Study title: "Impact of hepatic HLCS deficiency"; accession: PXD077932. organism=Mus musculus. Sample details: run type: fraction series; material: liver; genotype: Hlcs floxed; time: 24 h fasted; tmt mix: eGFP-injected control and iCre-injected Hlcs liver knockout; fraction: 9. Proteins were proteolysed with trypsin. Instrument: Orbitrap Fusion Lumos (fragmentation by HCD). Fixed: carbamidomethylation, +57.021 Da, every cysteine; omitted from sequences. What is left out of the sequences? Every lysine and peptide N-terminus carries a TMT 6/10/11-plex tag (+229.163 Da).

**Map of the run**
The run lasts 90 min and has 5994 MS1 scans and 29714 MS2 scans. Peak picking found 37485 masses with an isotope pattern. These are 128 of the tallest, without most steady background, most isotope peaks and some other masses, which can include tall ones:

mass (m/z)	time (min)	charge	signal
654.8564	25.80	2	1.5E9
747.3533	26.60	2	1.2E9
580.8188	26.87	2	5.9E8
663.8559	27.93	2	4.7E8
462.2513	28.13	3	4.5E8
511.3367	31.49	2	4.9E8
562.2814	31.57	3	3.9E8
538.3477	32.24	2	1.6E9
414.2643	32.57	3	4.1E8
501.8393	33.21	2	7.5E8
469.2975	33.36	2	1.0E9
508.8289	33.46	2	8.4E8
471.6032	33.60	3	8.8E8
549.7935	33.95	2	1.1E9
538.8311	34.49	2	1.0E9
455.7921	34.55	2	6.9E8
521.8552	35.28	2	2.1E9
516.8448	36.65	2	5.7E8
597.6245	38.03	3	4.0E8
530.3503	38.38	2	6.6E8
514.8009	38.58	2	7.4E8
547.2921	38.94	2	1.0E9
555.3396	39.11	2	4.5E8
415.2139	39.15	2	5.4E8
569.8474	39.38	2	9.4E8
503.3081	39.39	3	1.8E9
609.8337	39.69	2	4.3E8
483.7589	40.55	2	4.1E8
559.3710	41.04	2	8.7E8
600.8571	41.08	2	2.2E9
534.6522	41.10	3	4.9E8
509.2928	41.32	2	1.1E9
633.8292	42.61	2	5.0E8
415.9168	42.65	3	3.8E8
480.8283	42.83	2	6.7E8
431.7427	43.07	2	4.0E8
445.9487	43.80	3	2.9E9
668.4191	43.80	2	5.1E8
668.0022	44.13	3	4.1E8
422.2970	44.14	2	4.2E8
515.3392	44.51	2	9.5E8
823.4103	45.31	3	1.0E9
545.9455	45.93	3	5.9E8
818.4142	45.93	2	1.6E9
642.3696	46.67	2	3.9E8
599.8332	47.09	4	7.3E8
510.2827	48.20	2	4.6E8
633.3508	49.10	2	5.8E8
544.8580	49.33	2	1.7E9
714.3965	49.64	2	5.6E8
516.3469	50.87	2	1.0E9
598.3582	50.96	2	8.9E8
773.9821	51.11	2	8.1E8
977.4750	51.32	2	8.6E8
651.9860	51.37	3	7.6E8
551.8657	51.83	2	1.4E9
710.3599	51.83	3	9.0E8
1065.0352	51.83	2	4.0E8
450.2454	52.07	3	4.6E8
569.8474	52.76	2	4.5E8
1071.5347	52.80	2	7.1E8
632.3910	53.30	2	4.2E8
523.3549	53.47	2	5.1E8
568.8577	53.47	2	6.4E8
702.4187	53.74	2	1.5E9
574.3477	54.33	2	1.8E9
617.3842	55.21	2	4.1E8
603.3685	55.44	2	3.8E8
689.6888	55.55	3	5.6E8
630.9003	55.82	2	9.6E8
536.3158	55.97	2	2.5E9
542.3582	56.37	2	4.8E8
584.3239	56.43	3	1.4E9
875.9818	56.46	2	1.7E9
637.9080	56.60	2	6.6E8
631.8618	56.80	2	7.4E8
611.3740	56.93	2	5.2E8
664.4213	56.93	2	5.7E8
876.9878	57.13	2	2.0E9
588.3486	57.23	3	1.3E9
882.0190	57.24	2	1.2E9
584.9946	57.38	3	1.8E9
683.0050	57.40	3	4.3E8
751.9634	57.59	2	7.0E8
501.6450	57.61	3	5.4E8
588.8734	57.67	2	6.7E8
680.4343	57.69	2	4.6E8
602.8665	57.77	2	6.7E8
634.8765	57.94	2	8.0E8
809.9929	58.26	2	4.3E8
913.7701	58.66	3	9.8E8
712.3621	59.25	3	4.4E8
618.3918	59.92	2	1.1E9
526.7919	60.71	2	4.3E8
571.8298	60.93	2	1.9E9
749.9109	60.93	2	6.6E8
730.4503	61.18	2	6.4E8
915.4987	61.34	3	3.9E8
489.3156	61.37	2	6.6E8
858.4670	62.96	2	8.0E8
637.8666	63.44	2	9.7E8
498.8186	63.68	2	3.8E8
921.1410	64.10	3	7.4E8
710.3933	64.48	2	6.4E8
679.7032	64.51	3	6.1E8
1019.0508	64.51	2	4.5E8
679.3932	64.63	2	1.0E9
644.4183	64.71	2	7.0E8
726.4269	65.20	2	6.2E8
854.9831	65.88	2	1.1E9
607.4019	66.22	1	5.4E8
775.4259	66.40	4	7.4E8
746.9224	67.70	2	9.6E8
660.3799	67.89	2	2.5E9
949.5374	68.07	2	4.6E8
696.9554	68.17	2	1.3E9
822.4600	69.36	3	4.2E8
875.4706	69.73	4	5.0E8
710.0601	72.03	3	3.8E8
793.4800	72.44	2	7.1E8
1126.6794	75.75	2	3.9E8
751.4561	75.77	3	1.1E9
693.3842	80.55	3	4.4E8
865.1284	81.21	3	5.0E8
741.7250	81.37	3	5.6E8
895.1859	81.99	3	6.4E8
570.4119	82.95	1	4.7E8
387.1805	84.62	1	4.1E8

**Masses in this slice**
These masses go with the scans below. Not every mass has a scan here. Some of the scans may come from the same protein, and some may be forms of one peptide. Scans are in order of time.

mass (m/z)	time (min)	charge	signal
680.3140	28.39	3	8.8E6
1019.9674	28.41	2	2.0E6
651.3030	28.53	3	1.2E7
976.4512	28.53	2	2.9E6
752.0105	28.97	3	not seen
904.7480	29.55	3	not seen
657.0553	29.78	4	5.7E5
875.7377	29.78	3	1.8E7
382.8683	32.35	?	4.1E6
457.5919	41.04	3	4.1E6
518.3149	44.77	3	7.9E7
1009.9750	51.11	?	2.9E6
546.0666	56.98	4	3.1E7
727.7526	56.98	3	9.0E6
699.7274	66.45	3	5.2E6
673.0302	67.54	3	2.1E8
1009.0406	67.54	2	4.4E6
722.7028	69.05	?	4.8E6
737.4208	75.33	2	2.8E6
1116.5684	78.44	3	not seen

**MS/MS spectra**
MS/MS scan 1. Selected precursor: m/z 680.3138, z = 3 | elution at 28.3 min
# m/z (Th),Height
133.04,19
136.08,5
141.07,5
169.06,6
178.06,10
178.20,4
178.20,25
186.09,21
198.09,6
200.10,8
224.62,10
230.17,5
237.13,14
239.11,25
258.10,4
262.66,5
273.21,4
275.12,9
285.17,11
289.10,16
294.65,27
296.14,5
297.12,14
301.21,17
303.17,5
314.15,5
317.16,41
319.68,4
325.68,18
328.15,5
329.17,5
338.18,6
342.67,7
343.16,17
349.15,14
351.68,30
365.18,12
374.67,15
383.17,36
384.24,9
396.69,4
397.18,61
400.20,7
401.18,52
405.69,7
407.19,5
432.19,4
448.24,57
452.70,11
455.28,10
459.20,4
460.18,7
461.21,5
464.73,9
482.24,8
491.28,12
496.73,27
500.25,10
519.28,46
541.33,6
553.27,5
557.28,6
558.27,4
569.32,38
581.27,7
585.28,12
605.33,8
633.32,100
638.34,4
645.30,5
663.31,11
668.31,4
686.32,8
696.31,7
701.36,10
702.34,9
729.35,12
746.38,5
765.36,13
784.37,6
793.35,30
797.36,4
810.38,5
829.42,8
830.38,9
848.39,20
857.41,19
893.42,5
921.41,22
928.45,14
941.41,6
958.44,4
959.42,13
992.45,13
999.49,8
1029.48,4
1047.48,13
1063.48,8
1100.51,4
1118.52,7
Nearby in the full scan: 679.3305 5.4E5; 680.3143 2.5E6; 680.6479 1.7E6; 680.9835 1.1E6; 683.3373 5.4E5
Top hit: AM(ox)ANCQAAQGQYVHTGS (firm, 99%)
Source protein: Fructose-bisphosphate aldolase B (Aldob, Q91Y97)
Explained peaks: 133.04 [imm(C(cam))], 136.08 [imm(Y)], 230.17 [whole tag], 273.21 [a1], 296.14 [internal HTG], 301.21 [b1], 314.15 [internal QGQ], 338.18 [internal VHT], 349.15 [internal GQY], 383.17 [y4-H2O], 384.24 [b2-CH4SO], 400.20 [internal YVH], 401.18 [y4], 448.24 [b2], 455.28 [b3-CH4SO], 482.24 [y5-H2O], 491.28 [a3], 500.25 [y5], 519.28 [b3], 569.32 [b4-CH4SO], 605.33 [a4], 633.32 [b4], 645.30 [y6-H2O], 663.31 [y6], 729.35 [b5-CH4SO], 765.36 [a5], 793.35 [b5], 830.38 [y8-H2O], 848.39 [y8], 857.41 [b6-CH4SO], 893.42 [a6], 921.41 [b6], 928.45 [b7-CH4SO], 958.44 [y9-H2O], 959.42 [y9-NH3], 992.45 [b7], 999.49 [b8-CH4SO], 1029.48 [y10-H2O], 1047.48 [y10], 1063.48 [b8], 1100.51 [y11-H2O], 1118.52 [y11]

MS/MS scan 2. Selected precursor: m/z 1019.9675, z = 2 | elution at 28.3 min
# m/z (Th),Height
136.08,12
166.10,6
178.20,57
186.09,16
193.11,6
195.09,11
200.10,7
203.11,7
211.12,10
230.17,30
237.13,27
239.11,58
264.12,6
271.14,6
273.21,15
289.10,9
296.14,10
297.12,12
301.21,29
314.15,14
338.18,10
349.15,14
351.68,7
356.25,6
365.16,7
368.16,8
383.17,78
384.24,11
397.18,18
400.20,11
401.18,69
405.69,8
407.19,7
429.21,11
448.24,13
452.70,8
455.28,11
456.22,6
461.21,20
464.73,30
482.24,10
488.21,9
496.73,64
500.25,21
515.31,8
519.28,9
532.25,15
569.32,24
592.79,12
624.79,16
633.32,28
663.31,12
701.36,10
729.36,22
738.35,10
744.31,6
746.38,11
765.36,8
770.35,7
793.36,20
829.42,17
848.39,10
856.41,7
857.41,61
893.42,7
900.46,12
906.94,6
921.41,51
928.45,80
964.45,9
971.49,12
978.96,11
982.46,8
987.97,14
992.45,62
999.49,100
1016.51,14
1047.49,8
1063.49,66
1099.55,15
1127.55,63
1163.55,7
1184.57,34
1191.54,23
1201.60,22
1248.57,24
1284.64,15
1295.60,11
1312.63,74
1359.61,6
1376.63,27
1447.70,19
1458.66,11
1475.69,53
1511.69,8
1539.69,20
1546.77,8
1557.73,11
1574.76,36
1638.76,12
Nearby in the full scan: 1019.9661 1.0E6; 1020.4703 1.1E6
Same neutral mass as scan 1, at another charge and at about the same time. The peaks in common include scan 1's b6, b7, b8, y4, y5, y6, y8 and y10.
Top hit: AM(ox)ANCQAAQGQYVHTGS (firm, 99%)
Source protein: Fructose-bisphosphate aldolase B (Aldob, Q91Y97)
Explained peaks: 136.08 [imm(Y)], 230.17 [whole tag], 264.12 [y3], 271.14 [internal QAA], 273.21 [a1], 296.14 [internal HTG], 301.21 [b1], 314.15 [internal QGQ], 338.18 [internal VHT], 349.15 [internal GQY], 383.17 [y4-H2O], 384.24 [b2-CH4SO], 400.20 [internal YVH], 401.18 [y4], 448.24 [b2], 455.28 [b3-CH4SO], 482.24 [y5-H2O], 500.25 [y5], 519.28 [b3], 569.32 [b4-CH4SO], 633.32 [b4], 663.31 [y6], 729.36 [b5-CH4SO], 765.36 [a5], 793.36 [b5], 848.39 [y8], 857.41 [b6-CH4SO], 893.42 [a6], 921.41 [b6], 928.45 [b7-CH4SO], 964.45 [a7], 987.97 [precursor-CH4SO++], 992.45 [b7], 999.49 [b8-CH4SO], 1047.49 [y10], 1063.49 [b8], 1127.55 [b9-CH4SO], 1163.55 [a9], 1184.57 [b10-CH4SO], 1191.54 [b9], 1248.57 [b10], 1312.63 [b11-CH4SO], 1359.61 [b11-NH3], 1376.63 [b11], 1475.69 [b12-CH4SO], 1511.69 [a12], 1539.69 [b12], 1574.76 [b13-CH4SO], 1638.76 [b13]

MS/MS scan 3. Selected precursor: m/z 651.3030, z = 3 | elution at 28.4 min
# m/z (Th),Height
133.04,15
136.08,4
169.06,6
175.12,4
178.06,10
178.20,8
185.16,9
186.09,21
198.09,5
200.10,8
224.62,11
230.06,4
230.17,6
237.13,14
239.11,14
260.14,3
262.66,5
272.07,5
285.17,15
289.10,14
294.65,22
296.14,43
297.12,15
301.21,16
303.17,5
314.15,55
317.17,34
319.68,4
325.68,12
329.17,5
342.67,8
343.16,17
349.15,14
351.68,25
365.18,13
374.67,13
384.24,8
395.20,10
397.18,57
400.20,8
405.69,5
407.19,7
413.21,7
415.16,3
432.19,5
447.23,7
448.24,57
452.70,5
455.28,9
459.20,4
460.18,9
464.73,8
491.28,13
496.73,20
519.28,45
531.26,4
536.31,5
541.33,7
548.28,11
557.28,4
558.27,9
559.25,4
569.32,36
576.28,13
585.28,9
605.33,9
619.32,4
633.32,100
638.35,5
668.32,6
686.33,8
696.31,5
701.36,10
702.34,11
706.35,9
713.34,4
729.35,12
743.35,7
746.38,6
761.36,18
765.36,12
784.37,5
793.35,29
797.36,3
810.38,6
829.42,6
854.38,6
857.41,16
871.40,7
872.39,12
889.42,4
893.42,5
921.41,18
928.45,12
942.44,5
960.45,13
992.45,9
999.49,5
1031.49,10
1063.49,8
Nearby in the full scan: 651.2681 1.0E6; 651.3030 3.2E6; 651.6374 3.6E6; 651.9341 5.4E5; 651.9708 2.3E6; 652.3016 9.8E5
Compared with scan 1, the neutral mass is about 87.03 Da lighter. Shared peaks include that scan's b1, b2, b3, b4, b5, b6, b7 and b8. Moved by the same mass: that scan's y4 to 314.15 (y3 here), y5 to 413.21 (y4 here), y6 to 576.28 (y5 here), y8 to 761.36 (y7 here), y10 to 960.45 (y9 here).
Top hit: AM(ox)ANCQAAQGQYVHTG (firm, 99%)
Source protein: Fructose-bisphosphate aldolase B (Aldob, Q91Y97)
Explained peaks: 133.04 [imm(C(cam))], 136.08 [imm(Y)], 186.09 [internal AN], 200.10 [internal QA], 230.17 [whole tag], 237.13 [internal VH], 239.11 [internal HT], 289.10 [internal CQ], 296.14 [y3-H2O], 301.21 [b1], 314.15 [y3], 349.15 [internal GQY], 384.24 [b2-CH4SO], 395.20 [y4-H2O], 400.20 [internal YVH], 413.21 [y4], 448.24 [b2], 455.28 [b3-CH4SO], 491.28 [a3], 519.28 [b3], 558.27 [y5-H2O], 569.32 [b4-CH4SO], 576.28 [y5], 605.33 [a4], 633.32 [b4], 686.33 [y6-H2O], 729.35 [b5-CH4SO], 743.35 [y7-H2O], 761.36 [y7], 765.36 [a5], 793.35 [b5], 857.41 [b6-CH4SO], 871.40 [y8-H2O], 872.39 [y8-NH3], 889.42 [y8], 893.42 [a6], 921.41 [b6], 928.45 [b7-CH4SO], 942.44 [y9-H2O], 960.45 [y9], 992.45 [b7], 999.49 [b8-CH4SO], 1031.49 [y10], 1063.49 [b8]

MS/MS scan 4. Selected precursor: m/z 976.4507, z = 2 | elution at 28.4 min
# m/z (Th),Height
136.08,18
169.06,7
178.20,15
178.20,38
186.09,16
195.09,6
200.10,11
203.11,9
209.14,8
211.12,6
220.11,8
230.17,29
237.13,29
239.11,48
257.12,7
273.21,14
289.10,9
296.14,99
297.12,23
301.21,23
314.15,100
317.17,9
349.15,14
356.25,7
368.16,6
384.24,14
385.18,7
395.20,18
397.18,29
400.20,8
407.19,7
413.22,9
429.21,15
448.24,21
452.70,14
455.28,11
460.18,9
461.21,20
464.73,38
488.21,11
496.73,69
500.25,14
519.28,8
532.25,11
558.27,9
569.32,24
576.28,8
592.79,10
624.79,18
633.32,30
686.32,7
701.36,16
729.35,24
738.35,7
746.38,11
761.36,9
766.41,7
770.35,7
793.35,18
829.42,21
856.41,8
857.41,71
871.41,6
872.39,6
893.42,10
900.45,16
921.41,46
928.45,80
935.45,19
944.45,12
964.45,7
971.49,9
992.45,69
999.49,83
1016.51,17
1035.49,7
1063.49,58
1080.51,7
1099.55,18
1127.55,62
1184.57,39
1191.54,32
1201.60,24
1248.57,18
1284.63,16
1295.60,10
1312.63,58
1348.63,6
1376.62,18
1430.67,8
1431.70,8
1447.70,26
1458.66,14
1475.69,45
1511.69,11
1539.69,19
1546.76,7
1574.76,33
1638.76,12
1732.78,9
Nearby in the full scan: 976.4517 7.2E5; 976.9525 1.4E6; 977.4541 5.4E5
Same neutral mass as scan 3, at another charge and at about the same time. Shared peaks include that scan's b5, b6, b7, b8, y3, y4, y5 and y7.
Top hit: AM(ox)ANCQAAQGQYVHTG (firm, 99%)
Source protein: Fructose-bisphosphate aldolase B (Aldob, Q91Y97)
Explained peaks: 136.08 [imm(Y)], 230.17 [whole tag], 257.12 [internal AQG], 273.21 [a1], 296.14 [y3-H2O], 301.21 [b1], 314.15 [y3], 349.15 [internal GQY], 384.24 [b2-CH4SO], 385.18 [internal AQGQ], 395.20 [y4-H2O], 400.20 [internal YVH], 413.22 [y4], 448.24 [b2], 455.28 [b3-CH4SO], 519.28 [b3], 558.27 [y5-H2O], 569.32 [b4-CH4SO], 576.28 [y5], 633.32 [b4], 686.32 [y6-H2O], 729.35 [b5-CH4SO], 761.36 [y7], 793.35 [b5], 857.41 [b6-CH4SO], 871.41 [y8-H2O], 872.39 [y8-NH3], 893.42 [a6], 921.41 [b6], 928.45 [b7-CH4SO], 944.45 [precursor-CH4SO++], 964.45 [a7], 992.45 [b7], 999.49 [b8-CH4SO], 1035.49 [a8], 1063.49 [b8], 1127.55 [b9-CH4SO], 1184.57 [b10-CH4SO], 1191.54 [b9], 1248.57 [b10], 1312.63 [b11-CH4SO], 1348.63 [a11], 1376.62 [b11], 1475.69 [b12-CH4SO], 1511.69 [a12], 1539.69 [b12], 1574.76 [b13-CH4SO], 1638.76 [b13]

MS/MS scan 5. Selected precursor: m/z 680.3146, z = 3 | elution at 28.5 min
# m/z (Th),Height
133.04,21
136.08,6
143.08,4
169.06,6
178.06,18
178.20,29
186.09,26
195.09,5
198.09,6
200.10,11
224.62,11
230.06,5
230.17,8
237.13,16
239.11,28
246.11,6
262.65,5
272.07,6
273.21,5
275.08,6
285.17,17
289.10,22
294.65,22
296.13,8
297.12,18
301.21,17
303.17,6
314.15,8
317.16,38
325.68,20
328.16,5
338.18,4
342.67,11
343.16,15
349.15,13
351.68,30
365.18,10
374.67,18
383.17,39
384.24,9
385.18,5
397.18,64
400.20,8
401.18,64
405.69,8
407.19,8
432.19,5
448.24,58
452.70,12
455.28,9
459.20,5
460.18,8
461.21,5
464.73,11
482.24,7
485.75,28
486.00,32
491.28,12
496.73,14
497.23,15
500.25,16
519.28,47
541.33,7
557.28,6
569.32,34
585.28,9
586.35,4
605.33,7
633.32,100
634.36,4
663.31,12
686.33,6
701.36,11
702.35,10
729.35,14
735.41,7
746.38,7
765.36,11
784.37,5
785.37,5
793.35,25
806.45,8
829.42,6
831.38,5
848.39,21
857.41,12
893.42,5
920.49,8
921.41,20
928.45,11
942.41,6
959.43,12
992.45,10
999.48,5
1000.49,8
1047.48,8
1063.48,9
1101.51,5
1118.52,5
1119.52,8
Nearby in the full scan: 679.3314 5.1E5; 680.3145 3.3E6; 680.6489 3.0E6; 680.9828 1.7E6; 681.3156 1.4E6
The same neutral mass as scan 2, at another charge and at about the same time. The peaks in common include that scan's b6, b7, b8, y4, y5, y6, y8 and y10.
Top hit: AM(ox)ANCQAAQGQYVHTGS (firm, 99%)
Source protein: Fructose-bisphosphate aldolase B (Aldob, Q91Y97)
Explained peaks: 133.04 [imm(C(cam))], 136.08 [imm(Y)], 230.17 [whole tag], 246.11 [y3-H2O], 273.21 [a1], 296.13 [internal HTG], 301.21 [b1], 314.15 [internal QGQ], 328.16 [internal AAQG], 338.18 [internal VHT], 349.15 [internal GQY], 383.17 [y4-H2O], 384.24 [b2-CH4SO], 385.18 [internal AQGQ], 400.20 [internal YVH], 401.18 [y4], 448.24 [b2], 455.28 [b3-CH4SO], 482.24 [y5-H2O], 491.28 [a3], 500.25 [y5], 519.28 [b3], 569.32 [b4-CH4SO], 605.33 [a4], 633.32 [b4], 663.31 [y6], 729.35 [b5-CH4SO], 765.36 [a5], 793.35 [b5], 848.39 [y8], 857.41 [b6-CH4SO], 893.42 [a6], 921.41 [b6], 928.45 [b7-CH4SO], 959.43 [y9-NH3], 992.45 [b7], 999.48 [b8-CH4SO], 1047.48 [y10], 1063.48 [b8], 1118.52 [y11]

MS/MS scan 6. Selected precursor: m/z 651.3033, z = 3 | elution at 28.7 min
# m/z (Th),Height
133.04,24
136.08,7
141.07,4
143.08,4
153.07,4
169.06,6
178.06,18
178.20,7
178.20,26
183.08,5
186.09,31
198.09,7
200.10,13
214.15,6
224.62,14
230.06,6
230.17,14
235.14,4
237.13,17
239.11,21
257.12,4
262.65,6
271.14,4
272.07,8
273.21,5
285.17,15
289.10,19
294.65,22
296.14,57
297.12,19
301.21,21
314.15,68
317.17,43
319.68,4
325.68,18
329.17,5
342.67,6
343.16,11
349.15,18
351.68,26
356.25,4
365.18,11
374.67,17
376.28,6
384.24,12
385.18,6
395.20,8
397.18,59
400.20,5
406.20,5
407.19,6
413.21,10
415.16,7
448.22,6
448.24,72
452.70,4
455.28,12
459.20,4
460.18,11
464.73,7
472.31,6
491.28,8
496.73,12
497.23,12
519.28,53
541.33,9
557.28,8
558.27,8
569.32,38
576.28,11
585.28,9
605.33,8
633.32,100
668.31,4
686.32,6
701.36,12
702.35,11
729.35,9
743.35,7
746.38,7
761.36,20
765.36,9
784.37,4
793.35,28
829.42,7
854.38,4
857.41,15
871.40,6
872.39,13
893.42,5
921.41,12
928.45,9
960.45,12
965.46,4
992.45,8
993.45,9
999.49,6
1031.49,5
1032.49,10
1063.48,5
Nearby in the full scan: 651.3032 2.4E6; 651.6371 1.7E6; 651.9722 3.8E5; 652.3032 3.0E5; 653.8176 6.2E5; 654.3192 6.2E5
The same precursor as scan 3 and at about the same time. The peaks in common include that scan's b7, b8, y3, y4, y5, y7, y9 and y10.
Top hit: AM(ox)ANCQAAQGQYVHTG (firm, 99%)
Source protein: Fructose-bisphosphate aldolase B (Aldob, Q91Y97)
Explained peaks: 133.04 [imm(C(cam))], 136.08 [imm(Y)], 230.17 [whole tag], 257.12 [internal AQG], 271.14 [internal QAA], 273.21 [a1], 296.14 [y3-H2O], 301.21 [b1], 314.15 [y3], 349.15 [internal GQY], 384.24 [b2-CH4SO], 385.18 [internal AQGQ], 395.20 [y4-H2O], 400.20 [internal YVH], 413.21 [y4], 448.22 [internal GQYV], 448.24 [b2], 455.28 [b3-CH4SO], 491.28 [a3], 519.28 [b3], 558.27 [y5-H2O], 569.32 [b4-CH4SO], 576.28 [y5], 605.33 [a4], 633.32 [b4], 686.32 [y6-H2O], 729.35 [b5-CH4SO], 743.35 [y7-H2O], 761.36 [y7], 765.36 [a5], 793.35 [b5], 857.41 [b6-CH4SO], 871.40 [y8-H2O], 872.39 [y8-NH3], 893.42 [a6], 921.41 [b6], 928.45 [b7-CH4SO], 960.45 [y9], 992.45 [b7], 993.45 [b7 iso1], 999.49 [b8-CH4SO], 1031.49 [y10], 1063.48 [b8]

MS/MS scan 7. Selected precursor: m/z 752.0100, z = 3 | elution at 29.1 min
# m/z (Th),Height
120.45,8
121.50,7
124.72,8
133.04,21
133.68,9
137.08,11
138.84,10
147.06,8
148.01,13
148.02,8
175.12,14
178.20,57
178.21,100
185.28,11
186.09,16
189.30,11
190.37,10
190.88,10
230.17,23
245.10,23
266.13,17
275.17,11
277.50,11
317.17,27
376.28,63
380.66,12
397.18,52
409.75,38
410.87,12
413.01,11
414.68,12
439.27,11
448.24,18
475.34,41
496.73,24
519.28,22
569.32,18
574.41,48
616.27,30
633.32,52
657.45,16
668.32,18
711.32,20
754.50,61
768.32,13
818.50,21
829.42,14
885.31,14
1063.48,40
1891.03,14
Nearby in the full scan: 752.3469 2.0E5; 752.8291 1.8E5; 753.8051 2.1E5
Against scan 5, this peptide measures about 215.09 Da heavier. Recurring here: scan 5's b2, b3, b4 and b8. Moved by the same mass: scan 5's y4 to 616.27 (y7 here).
Top hit: AM(ox)ANCQAAQGQYVHTGSSGA (good, 90%)
Source protein: Fructose-bisphosphate aldolase B (Aldob, Q91Y97)
Explained peaks: 133.04 [imm(C(cam))], 230.17 [whole tag], 448.24 [b2], 519.28 [b3], 569.32 [b4-CH4SO], 616.27 [y7], 633.32 [b4], 1063.48 [b8]

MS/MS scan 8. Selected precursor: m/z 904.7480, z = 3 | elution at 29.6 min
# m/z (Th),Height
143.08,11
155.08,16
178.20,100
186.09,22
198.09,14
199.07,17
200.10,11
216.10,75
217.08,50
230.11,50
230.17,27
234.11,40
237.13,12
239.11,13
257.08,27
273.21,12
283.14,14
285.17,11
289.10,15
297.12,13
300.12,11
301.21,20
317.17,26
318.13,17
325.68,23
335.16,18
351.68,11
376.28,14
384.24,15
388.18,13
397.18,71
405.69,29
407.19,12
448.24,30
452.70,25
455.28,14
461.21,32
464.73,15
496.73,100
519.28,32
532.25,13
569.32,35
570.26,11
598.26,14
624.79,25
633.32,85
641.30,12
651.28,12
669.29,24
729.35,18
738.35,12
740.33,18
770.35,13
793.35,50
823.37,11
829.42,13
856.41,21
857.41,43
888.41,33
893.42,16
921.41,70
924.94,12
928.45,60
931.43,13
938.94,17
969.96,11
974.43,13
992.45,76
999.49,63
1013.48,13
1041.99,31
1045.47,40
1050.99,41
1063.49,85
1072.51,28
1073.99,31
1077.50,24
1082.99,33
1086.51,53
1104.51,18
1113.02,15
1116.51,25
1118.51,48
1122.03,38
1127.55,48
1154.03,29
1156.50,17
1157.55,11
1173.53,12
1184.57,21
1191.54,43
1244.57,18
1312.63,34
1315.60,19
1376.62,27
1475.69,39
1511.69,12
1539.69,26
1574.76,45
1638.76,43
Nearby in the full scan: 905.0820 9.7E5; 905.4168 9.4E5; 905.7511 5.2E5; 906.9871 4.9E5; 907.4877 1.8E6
Compared with scan 7, the neutral mass is about 458.21 Da heavier. Shared peaks include that scan's b2, b3, b4 and b8.
Top hit: AM(ox)ANCQAAQGQYVHTGSSGAAATQS (firm, 99%)
Source protein: Fructose-bisphosphate aldolase B (Aldob, Q91Y97)
Explained peaks: 200.10 [internal GAA], 216.10 [y2-H2O], 217.08 [y2-NH3], 230.17 [whole tag], 234.11 [y2], 273.21 [a1], 301.21 [b1], 318.13 [y3-NH3], 335.16 [y3], 384.24 [b2-CH4SO], 388.18 [y4-H2O], 448.24 [b2], 455.28 [b3-CH4SO], 519.28 [b3], 569.32 [b4-CH4SO], 633.32 [b4], 729.35 [b5-CH4SO], 793.35 [b5], 857.41 [b6-CH4SO], 888.41 [b14++], 893.42 [a6], 921.41 [b6], 928.45 [b7-CH4SO], 938.94 [b15++], 974.43 [b7-H2O], 992.45 [b7], 999.49 [b8-CH4SO], 1045.47 [b8-H2O], 1063.49 [b8], 1073.99 [b19-H2O++], 1082.99 [b19++], 1118.51 [b20++], 1127.55 [b9-CH4SO], 1154.03 [b21++], 1184.57 [b10-CH4SO], 1191.54 [b9], 1312.63 [b11-CH4SO], 1376.62 [b11], 1475.69 [b12-CH4SO], 1511.69 [a12], 1539.69 [b12], 1574.76 [b13-CH4SO], 1638.76 [b13]

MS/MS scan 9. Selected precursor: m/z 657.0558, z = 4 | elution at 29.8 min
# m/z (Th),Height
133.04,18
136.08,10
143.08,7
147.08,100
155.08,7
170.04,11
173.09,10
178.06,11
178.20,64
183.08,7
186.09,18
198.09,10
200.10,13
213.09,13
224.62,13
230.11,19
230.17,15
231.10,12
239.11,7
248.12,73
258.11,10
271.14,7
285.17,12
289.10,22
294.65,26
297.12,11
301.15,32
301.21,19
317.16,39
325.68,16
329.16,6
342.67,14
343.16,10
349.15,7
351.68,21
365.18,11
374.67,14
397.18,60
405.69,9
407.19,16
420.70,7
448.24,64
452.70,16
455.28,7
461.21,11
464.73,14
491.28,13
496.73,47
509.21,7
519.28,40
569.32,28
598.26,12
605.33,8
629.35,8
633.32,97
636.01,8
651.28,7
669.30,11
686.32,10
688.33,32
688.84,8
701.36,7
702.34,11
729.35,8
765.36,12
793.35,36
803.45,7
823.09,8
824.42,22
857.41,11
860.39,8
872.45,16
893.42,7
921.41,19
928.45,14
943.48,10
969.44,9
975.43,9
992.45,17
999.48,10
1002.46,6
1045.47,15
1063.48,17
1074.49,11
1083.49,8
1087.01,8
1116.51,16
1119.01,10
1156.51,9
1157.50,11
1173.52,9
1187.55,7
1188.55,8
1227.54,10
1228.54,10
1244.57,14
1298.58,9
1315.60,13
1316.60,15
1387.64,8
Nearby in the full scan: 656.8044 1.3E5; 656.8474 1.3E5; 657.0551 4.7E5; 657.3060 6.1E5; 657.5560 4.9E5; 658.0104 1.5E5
Relative to scan 8, this peptide measures about 87.03 Da lighter. The peaks in common include scan 8's b1, b2, b3, b4, b5, b6, b7 and b8. Shifted by that mass: that scan's y2 to 147.08 (y1 here), y3 to 248.12 (y2 here).
Top hit: AM(ox)ANCQAAQGQYVHTGSSGAAATQ (good, 90%)
Source protein: Fructose-bisphosphate aldolase B (Aldob, Q91Y97)
Explained peaks: 133.04 [imm(C(cam))], 136.08 [imm(Y)], 147.08 [y1], 200.10 [internal GAA], 230.11 [y2-H2O], 230.17 [whole tag], 231.10 [y2-NH3], 248.12 [y2], 271.14 [internal QAA], 301.15 [y3-H2O], 301.21 [b1], 349.15 [internal GQY], 448.24 [b2], 455.28 [b3-CH4SO], 491.28 [a3], 519.28 [b3], 569.32 [b4-CH4SO], 605.33 [a4], 633.32 [b4], 729.35 [b5-CH4SO], 765.36 [a5], 793.35 [b5], 857.41 [b6-CH4SO], 893.42 [a6], 921.41 [b6], 928.45 [b7-CH4SO], 969.44 [y11-H2O], 975.43 [b7-NH3], 992.45 [b7], 999.48 [b8-CH4SO], 1045.47 [b8-H2O], 1063.48 [b8], 1173.52 [b9-H2O]

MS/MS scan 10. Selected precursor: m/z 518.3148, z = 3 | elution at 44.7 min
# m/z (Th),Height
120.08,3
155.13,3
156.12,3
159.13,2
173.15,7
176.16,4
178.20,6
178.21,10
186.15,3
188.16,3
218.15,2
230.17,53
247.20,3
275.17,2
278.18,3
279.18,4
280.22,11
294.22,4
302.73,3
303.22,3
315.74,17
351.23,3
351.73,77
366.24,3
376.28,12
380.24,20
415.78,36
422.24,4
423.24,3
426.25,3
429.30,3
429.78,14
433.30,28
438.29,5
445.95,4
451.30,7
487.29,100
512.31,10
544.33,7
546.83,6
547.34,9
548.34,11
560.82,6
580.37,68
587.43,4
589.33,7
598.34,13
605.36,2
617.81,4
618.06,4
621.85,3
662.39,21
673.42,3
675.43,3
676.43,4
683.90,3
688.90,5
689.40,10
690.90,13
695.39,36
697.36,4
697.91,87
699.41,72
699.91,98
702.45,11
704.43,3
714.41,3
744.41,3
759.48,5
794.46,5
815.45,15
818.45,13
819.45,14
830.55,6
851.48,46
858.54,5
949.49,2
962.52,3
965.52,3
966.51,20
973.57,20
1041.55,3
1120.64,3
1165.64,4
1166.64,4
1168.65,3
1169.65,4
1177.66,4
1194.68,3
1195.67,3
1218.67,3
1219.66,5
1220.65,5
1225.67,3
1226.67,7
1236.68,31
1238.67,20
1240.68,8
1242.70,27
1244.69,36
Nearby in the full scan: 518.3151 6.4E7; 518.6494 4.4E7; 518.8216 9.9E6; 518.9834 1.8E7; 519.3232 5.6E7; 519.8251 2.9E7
Top hit: KDGVDFGK (firm, 99%)
Source protein: Fructose-bisphosphate aldolase B (Aldob, Q91Y97)
Explained peaks: 120.08 [imm(F)], 230.17 [whole tag], 294.22 [b1++], 351.73 [b2++], 376.28 [y1], 380.24 [b3++], 426.25 [y6++], 429.78 [b4++], 433.30 [y2], 487.29 [b5++], 512.31 [precursor-H2O+++], 560.82 [b6++], 580.37 [y3], 587.43 [b1], 589.33 [b7++], 695.39 [y4], 702.45 [b2], 759.48 [b3], 794.46 [y5], 830.55 [a4], 851.48 [y6], 858.54 [b4], 949.49 [y7-NH3], 966.51 [y7], 973.57 [b5], 1120.64 [b6], 1177.66 [b7]

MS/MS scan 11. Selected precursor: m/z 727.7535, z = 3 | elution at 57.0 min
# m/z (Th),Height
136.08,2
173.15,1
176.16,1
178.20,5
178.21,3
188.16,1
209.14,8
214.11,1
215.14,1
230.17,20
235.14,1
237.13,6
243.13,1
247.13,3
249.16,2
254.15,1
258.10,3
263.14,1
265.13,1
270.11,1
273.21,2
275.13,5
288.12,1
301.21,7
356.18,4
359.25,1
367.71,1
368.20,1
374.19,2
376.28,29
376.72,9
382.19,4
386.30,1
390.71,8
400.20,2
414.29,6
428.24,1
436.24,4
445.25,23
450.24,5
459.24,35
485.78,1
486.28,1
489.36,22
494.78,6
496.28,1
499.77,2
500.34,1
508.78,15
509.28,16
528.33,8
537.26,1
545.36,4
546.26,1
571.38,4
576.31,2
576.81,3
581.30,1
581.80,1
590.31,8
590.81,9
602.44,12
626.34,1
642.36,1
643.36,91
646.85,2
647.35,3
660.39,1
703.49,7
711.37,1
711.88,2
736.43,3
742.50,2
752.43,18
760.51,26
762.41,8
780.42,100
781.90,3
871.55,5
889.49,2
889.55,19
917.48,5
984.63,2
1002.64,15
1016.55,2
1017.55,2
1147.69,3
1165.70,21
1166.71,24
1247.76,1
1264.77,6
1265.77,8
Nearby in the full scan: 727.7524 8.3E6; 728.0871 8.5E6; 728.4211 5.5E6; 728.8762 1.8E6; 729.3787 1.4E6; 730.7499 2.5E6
Top hit: ALNDHHVYLEGTLLK (firm, 99%)
Source protein: Fructose-bisphosphate aldolase B (Aldob, Q91Y97)
Explained peaks: 136.08 [imm(Y)], 209.14 [internal HV-CO], 215.14 [internal TL], 230.17 [whole tag], 235.14 [internal VY-CO], 237.13 [internal HV], 243.13 [internal LE], 247.13 [internal HH-CO], 263.14 [internal VY], 270.11 [internal EGT-H2O], 273.21 [a1], 275.13 [internal HH], 288.12 [internal EGT], 301.21 [b1], 359.25 [y1-NH3], 374.19 [internal HHV], 376.28 [y1], 386.30 [a2], 390.71 [b5++], 400.20 [internal HVY], 414.29 [b2], 450.24 [b6-H2O++], 459.24 [b6++], 489.36 [y2], 499.77 [b7-H2O++], 500.34 [a3], 508.78 [b7++], 509.28 [b7++ iso1], 528.33 [b3], 537.26 [internal HHVY], 581.30 [b8-H2O++], 581.80 [b8-H2O++ iso1], 590.31 [b8++], 590.81 [b8++ iso1], 602.44 [y3], 626.34 [b4-NH3], 643.36 [b4], 646.85 [b9++], 647.35 [b9++ iso1], 703.49 [y4], 711.37 [b10++], 711.88 [b10++ iso1], 742.50 [y5-H2O], 752.43 [a5], 760.51 [y5], 762.41 [b5-H2O], 780.42 [b5], 871.55 [y6-H2O], 889.49 [a6], 889.55 [y6], 917.48 [b6], 984.63 [y7-H2O], 1002.64 [y7], 1016.55 [b7], 1017.55 [b7 iso1], 1147.69 [y8-H2O], 1165.70 [y8], 1166.71 [y8 iso1], 1264.77 [y9], 1265.77 [y9 iso1]

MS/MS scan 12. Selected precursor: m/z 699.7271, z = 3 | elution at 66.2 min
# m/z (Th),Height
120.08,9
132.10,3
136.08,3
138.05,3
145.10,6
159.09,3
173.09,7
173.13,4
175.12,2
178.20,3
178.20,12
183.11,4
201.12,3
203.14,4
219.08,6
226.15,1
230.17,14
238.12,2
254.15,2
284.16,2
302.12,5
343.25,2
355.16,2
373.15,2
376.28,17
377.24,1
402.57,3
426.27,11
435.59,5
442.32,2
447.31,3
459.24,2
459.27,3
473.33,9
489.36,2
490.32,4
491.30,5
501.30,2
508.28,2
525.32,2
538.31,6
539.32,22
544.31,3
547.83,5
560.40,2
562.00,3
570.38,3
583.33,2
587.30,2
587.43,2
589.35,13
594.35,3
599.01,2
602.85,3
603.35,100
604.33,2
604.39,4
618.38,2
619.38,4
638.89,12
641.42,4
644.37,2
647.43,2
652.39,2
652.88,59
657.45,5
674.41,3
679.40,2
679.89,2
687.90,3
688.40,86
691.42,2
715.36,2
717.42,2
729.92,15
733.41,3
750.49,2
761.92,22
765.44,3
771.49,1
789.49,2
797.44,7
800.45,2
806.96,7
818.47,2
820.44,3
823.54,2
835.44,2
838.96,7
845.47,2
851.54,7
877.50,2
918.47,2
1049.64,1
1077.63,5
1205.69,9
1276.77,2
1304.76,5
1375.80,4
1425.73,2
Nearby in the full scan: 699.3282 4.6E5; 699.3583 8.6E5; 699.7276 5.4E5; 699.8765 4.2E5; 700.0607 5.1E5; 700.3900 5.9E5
Top hit: KYTPEQVAM(ox)ATVTAL (firm, 99%)
Source protein: Fructose-bisphosphate aldolase B (Aldob, Q91Y97)
Explained peaks: 132.10 [y1], 136.08 [imm(Y)], 145.10 [internal AT-CO], 173.09 [internal AT], 173.13 [internal TV-CO], 183.11 [internal TV-H2O], 201.12 [internal TV], 203.14 [y2], 219.08 [internal AM(ox)], 230.17 [whole tag], 355.16 [internal PEQ], 426.27 [b3++], 539.32 [b5++], 587.43 [b1], 594.35 [b6-H2O++], 603.35 [b6++], 644.37 [b7-NH3++], 652.88 [b7++], 679.40 [b8-H2O++], 679.89 [b8-NH3++], 688.40 [b8++], 750.49 [b2], 761.92 [b9++], 797.44 [b10++], 823.54 [a3], 838.96 [b11-H2O++], 851.54 [b3], 1049.64 [a5], 1077.63 [b5], 1205.69 [b6], 1276.77 [a7], 1304.76 [b7], 1375.80 [b8]

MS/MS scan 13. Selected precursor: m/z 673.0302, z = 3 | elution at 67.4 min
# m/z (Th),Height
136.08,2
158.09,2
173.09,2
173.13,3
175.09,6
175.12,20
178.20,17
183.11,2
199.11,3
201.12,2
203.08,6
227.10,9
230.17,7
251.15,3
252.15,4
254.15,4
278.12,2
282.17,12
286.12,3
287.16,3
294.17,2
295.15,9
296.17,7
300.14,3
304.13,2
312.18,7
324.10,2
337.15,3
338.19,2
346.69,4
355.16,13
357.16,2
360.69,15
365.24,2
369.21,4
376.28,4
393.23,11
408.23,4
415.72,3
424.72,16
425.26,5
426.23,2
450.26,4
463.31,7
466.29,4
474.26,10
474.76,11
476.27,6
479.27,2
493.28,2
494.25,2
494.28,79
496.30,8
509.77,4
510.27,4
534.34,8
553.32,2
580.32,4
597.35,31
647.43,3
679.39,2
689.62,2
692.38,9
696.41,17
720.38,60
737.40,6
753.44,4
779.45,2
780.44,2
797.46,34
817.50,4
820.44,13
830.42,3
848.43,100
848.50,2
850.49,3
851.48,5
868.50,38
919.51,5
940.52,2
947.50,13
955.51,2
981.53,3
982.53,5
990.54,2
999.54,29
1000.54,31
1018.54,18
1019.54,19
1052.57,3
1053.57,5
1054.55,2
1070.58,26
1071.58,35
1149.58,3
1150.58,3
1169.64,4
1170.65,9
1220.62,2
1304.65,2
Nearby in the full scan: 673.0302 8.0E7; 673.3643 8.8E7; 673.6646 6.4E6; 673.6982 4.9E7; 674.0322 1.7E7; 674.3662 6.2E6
Top hit: YTPEQVAMATVTALHR (firm, 99%)
Source protein: Fructose-bisphosphate aldolase B (Aldob, Q91Y97)
Explained peaks: 136.08 [imm(Y)], 158.09 [y1-NH3], 173.09 [internal AT], 173.13 [internal TV-CO], 175.09 [internal AM-CO], 175.12 [y1], 183.11 [internal TV-H2O], 199.11 [internal TP], 201.12 [internal TV], 203.08 [internal AM], 227.10 [internal PE], 230.17 [whole tag], 251.15 [internal LH], 286.12 [internal MAT-H2O], 294.17 [y2-H2O], 295.15 [y2-NH3], 304.13 [internal MAT], 312.18 [y2], 337.15 [internal PEQ-H2O], 355.16 [internal PEQ], 365.24 [a1], 393.23 [b1], 408.23 [y3-NH3], 425.26 [y3], 466.29 [a2], 476.27 [b2-H2O], 479.27 [y4-NH3], 494.28 [b2], 496.30 [y4], 580.32 [y5-NH3], 597.35 [y5], 679.39 [y6-NH3], 692.38 [a4], 696.41 [y6], 720.38 [b4], 779.45 [y7-H2O], 797.46 [y7], 820.44 [a5], 830.42 [b5-H2O], 848.43 [b5], 850.49 [y8-H2O], 868.50 [y8], 919.51 [a6], 947.50 [b6], 981.53 [y9-H2O], 990.54 [a7], 999.54 [y9], 1000.54 [y9 iso1], 1018.54 [b7], 1019.54 [b7 iso1], 1052.57 [y10-H2O], 1070.58 [y10], 1149.58 [b8], 1150.58 [b8 iso1], 1169.64 [y11], 1220.62 [b9]

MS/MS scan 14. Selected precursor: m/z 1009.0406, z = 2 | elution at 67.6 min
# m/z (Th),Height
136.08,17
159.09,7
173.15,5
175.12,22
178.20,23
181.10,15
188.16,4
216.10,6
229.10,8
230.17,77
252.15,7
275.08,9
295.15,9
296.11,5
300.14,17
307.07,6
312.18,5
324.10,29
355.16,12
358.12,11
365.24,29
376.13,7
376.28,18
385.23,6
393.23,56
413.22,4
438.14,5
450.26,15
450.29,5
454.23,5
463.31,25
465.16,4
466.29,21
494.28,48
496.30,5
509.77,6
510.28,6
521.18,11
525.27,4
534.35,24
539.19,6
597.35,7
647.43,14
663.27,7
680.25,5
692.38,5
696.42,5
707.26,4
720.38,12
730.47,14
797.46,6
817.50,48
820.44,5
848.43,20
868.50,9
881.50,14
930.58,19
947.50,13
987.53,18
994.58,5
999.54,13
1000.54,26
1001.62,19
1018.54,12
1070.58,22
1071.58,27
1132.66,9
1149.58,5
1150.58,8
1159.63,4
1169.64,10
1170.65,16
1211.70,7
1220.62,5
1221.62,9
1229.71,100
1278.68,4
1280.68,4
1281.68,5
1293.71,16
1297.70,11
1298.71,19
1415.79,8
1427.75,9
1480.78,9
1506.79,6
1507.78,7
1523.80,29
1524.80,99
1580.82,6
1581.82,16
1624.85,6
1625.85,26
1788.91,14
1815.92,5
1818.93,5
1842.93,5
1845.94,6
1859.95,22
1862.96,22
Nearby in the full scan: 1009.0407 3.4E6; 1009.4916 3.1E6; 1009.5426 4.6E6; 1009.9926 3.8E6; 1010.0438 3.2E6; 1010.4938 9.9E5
Same neutral mass as scan 13, at another charge and at about the same time. The peaks in common include scan 13's y4, y5, y6, y7, y8, y9, y10 and y11.
Top hit: YTPEQVAMATVTALHR (firm, 99%)
Source protein: Fructose-bisphosphate aldolase B (Aldob, Q91Y97)
Explained peaks: 136.08 [imm(Y)], 175.12 [y1], 230.17 [whole tag], 295.15 [y2-NH3], 312.18 [y2], 355.16 [internal PEQ], 365.24 [a1], 393.23 [b1], 454.23 [internal PEQV], 466.29 [a2], 494.28 [b2], 496.30 [y4], 525.27 [internal PEQVA], 597.35 [y5], 692.38 [a4], 696.42 [y6], 720.38 [b4], 797.46 [y7], 820.44 [a5], 848.43 [b5], 868.50 [y8], 947.50 [b6], 999.54 [y9], 1018.54 [b7], 1070.58 [y10], 1071.58 [y10 iso1], 1149.58 [b8], 1169.64 [y11], 1220.62 [b9], 1280.68 [y12-NH3], 1281.68 [y12-NH3 iso1], 1297.70 [y12], 1523.80 [y14], 1624.85 [y15]

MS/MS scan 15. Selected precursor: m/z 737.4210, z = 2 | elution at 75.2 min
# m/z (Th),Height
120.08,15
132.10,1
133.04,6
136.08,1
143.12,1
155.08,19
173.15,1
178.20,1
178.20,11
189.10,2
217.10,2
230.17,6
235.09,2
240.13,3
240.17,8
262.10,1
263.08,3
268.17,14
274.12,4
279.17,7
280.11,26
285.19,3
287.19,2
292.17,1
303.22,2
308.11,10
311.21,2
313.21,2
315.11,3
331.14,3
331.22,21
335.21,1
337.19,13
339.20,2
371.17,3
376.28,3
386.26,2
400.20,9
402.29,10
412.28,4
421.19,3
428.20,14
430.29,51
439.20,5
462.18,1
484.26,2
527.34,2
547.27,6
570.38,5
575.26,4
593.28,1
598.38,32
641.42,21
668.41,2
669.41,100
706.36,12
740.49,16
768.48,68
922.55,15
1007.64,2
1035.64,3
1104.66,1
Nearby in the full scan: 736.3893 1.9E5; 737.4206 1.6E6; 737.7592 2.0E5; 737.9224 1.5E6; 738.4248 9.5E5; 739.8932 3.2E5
Top hit: TVPAAVPGICFL (firm, 99%)
Source protein: Fructose-bisphosphate aldolase B (Aldob, Q91Y97)
Explained peaks: 120.08 [imm(F)], 132.10 [y1], 133.04 [imm(C(cam))], 155.08 [internal PG], 230.17 [whole tag], 240.13 [internal PAA], 268.17 [internal VPA], 274.12 [internal IC], 279.17 [y2], 280.11 [internal CF-CO], 303.22 [a1], 308.11 [internal CF], 331.14 [internal GIC], 331.22 [b1], 339.20 [internal VPAA], 402.29 [a2], 412.28 [b2-H2O], 421.19 [y3-H2O], 428.20 [internal PGIC], 430.29 [b2], 439.20 [y3], 527.34 [b3], 570.38 [a4], 575.26 [internal PGICF], 598.38 [b4], 641.42 [a5], 669.41 [b5], 706.36 [y6], 740.49 [a6], 768.48 [b6], 922.55 [b8], 1007.64 [a9], 1035.64 [b9]

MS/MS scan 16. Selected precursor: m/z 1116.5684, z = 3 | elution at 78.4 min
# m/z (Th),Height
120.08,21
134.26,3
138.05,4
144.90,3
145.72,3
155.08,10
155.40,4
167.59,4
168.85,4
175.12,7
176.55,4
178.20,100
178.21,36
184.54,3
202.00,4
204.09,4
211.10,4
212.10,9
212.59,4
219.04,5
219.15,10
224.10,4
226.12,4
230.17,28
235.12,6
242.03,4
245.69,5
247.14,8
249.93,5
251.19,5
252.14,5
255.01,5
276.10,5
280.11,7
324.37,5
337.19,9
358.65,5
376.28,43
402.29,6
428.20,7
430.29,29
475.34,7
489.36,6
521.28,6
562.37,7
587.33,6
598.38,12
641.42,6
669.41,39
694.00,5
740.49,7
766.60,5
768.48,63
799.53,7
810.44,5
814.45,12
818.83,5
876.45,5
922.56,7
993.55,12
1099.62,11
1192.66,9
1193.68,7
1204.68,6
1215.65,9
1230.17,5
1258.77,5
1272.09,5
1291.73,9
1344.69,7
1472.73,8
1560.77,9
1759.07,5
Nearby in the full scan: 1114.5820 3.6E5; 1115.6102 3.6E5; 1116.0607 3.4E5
Top hit: TVPAAVPGICFLSGGMSEEDATLNLNAINR selected as M+1 (fair, 70%)
Source protein: Fructose-bisphosphate aldolase B (Aldob, Q91Y97), if the peptide is right
Explained peaks: 120.08 [imm(F)], 175.12 [y1], 230.17 [whole tag], 276.10 [internal GMS], 402.29 [a2], 428.20 [internal PGIC], 430.29 [b2], 587.33 [y5], 598.38 [b4], 641.42 [a5], 669.41 [b5], 740.49 [a6], 768.48 [b6], 814.45 [y7], 922.56 [b8], 1099.62 [y10], 1472.73 [y13]

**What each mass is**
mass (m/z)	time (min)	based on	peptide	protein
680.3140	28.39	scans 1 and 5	AM(ox)ANCQAAQGQYVHTGS	Aldob
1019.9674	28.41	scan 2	AM(ox)ANCQAAQGQYVHTGS	Aldob
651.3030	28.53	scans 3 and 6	AM(ox)ANCQAAQGQYVHTG	Aldob
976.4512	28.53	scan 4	AM(ox)ANCQAAQGQYVHTG	Aldob
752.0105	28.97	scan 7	AM(ox)ANCQAAQGQYVHTGSSGA	Aldob
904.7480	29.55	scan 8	AM(ox)ANCQAAQGQYVHTGSSGAAATQS	Aldob
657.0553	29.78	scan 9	AM(ox)ANCQAAQGQYVHTGSSGAAATQ	Aldob
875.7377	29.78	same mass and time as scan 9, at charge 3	AM(ox)ANCQAAQGQYVHTGSSGAAATQ	Aldob
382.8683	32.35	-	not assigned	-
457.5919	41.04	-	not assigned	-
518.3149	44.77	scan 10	KDGVDFGK	Aldob
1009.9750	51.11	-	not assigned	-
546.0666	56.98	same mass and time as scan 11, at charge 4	ALNDHHVYLEGTLLK	Aldob
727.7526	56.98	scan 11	ALNDHHVYLEGTLLK	Aldob
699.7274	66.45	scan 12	KYTPEQVAM(ox)ATVTAL	Aldob
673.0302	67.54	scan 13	YTPEQVAMATVTALHR	Aldob
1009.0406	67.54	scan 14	YTPEQVAMATVTALHR	Aldob
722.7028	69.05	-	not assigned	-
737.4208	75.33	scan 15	TVPAAVPGICFL	Aldob
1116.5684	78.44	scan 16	TVPAAVPGICFLSGGMSEEDATLNLNAINR selected as M+1 (uncertain)	Aldob, if the peptide is right

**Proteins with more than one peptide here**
- Scans 1, 2, 3, 4, 5, 6, 7, 8, 9, 10, 11, 12, 13, 14 and 15: 10 peptides of Fructose-bisphosphate aldolase B (Aldob, Q91Y97). These scans cover residues 140-147, 216-230, 243-271 and 332-356 of its 364 residues. Scan 16 may belong here too.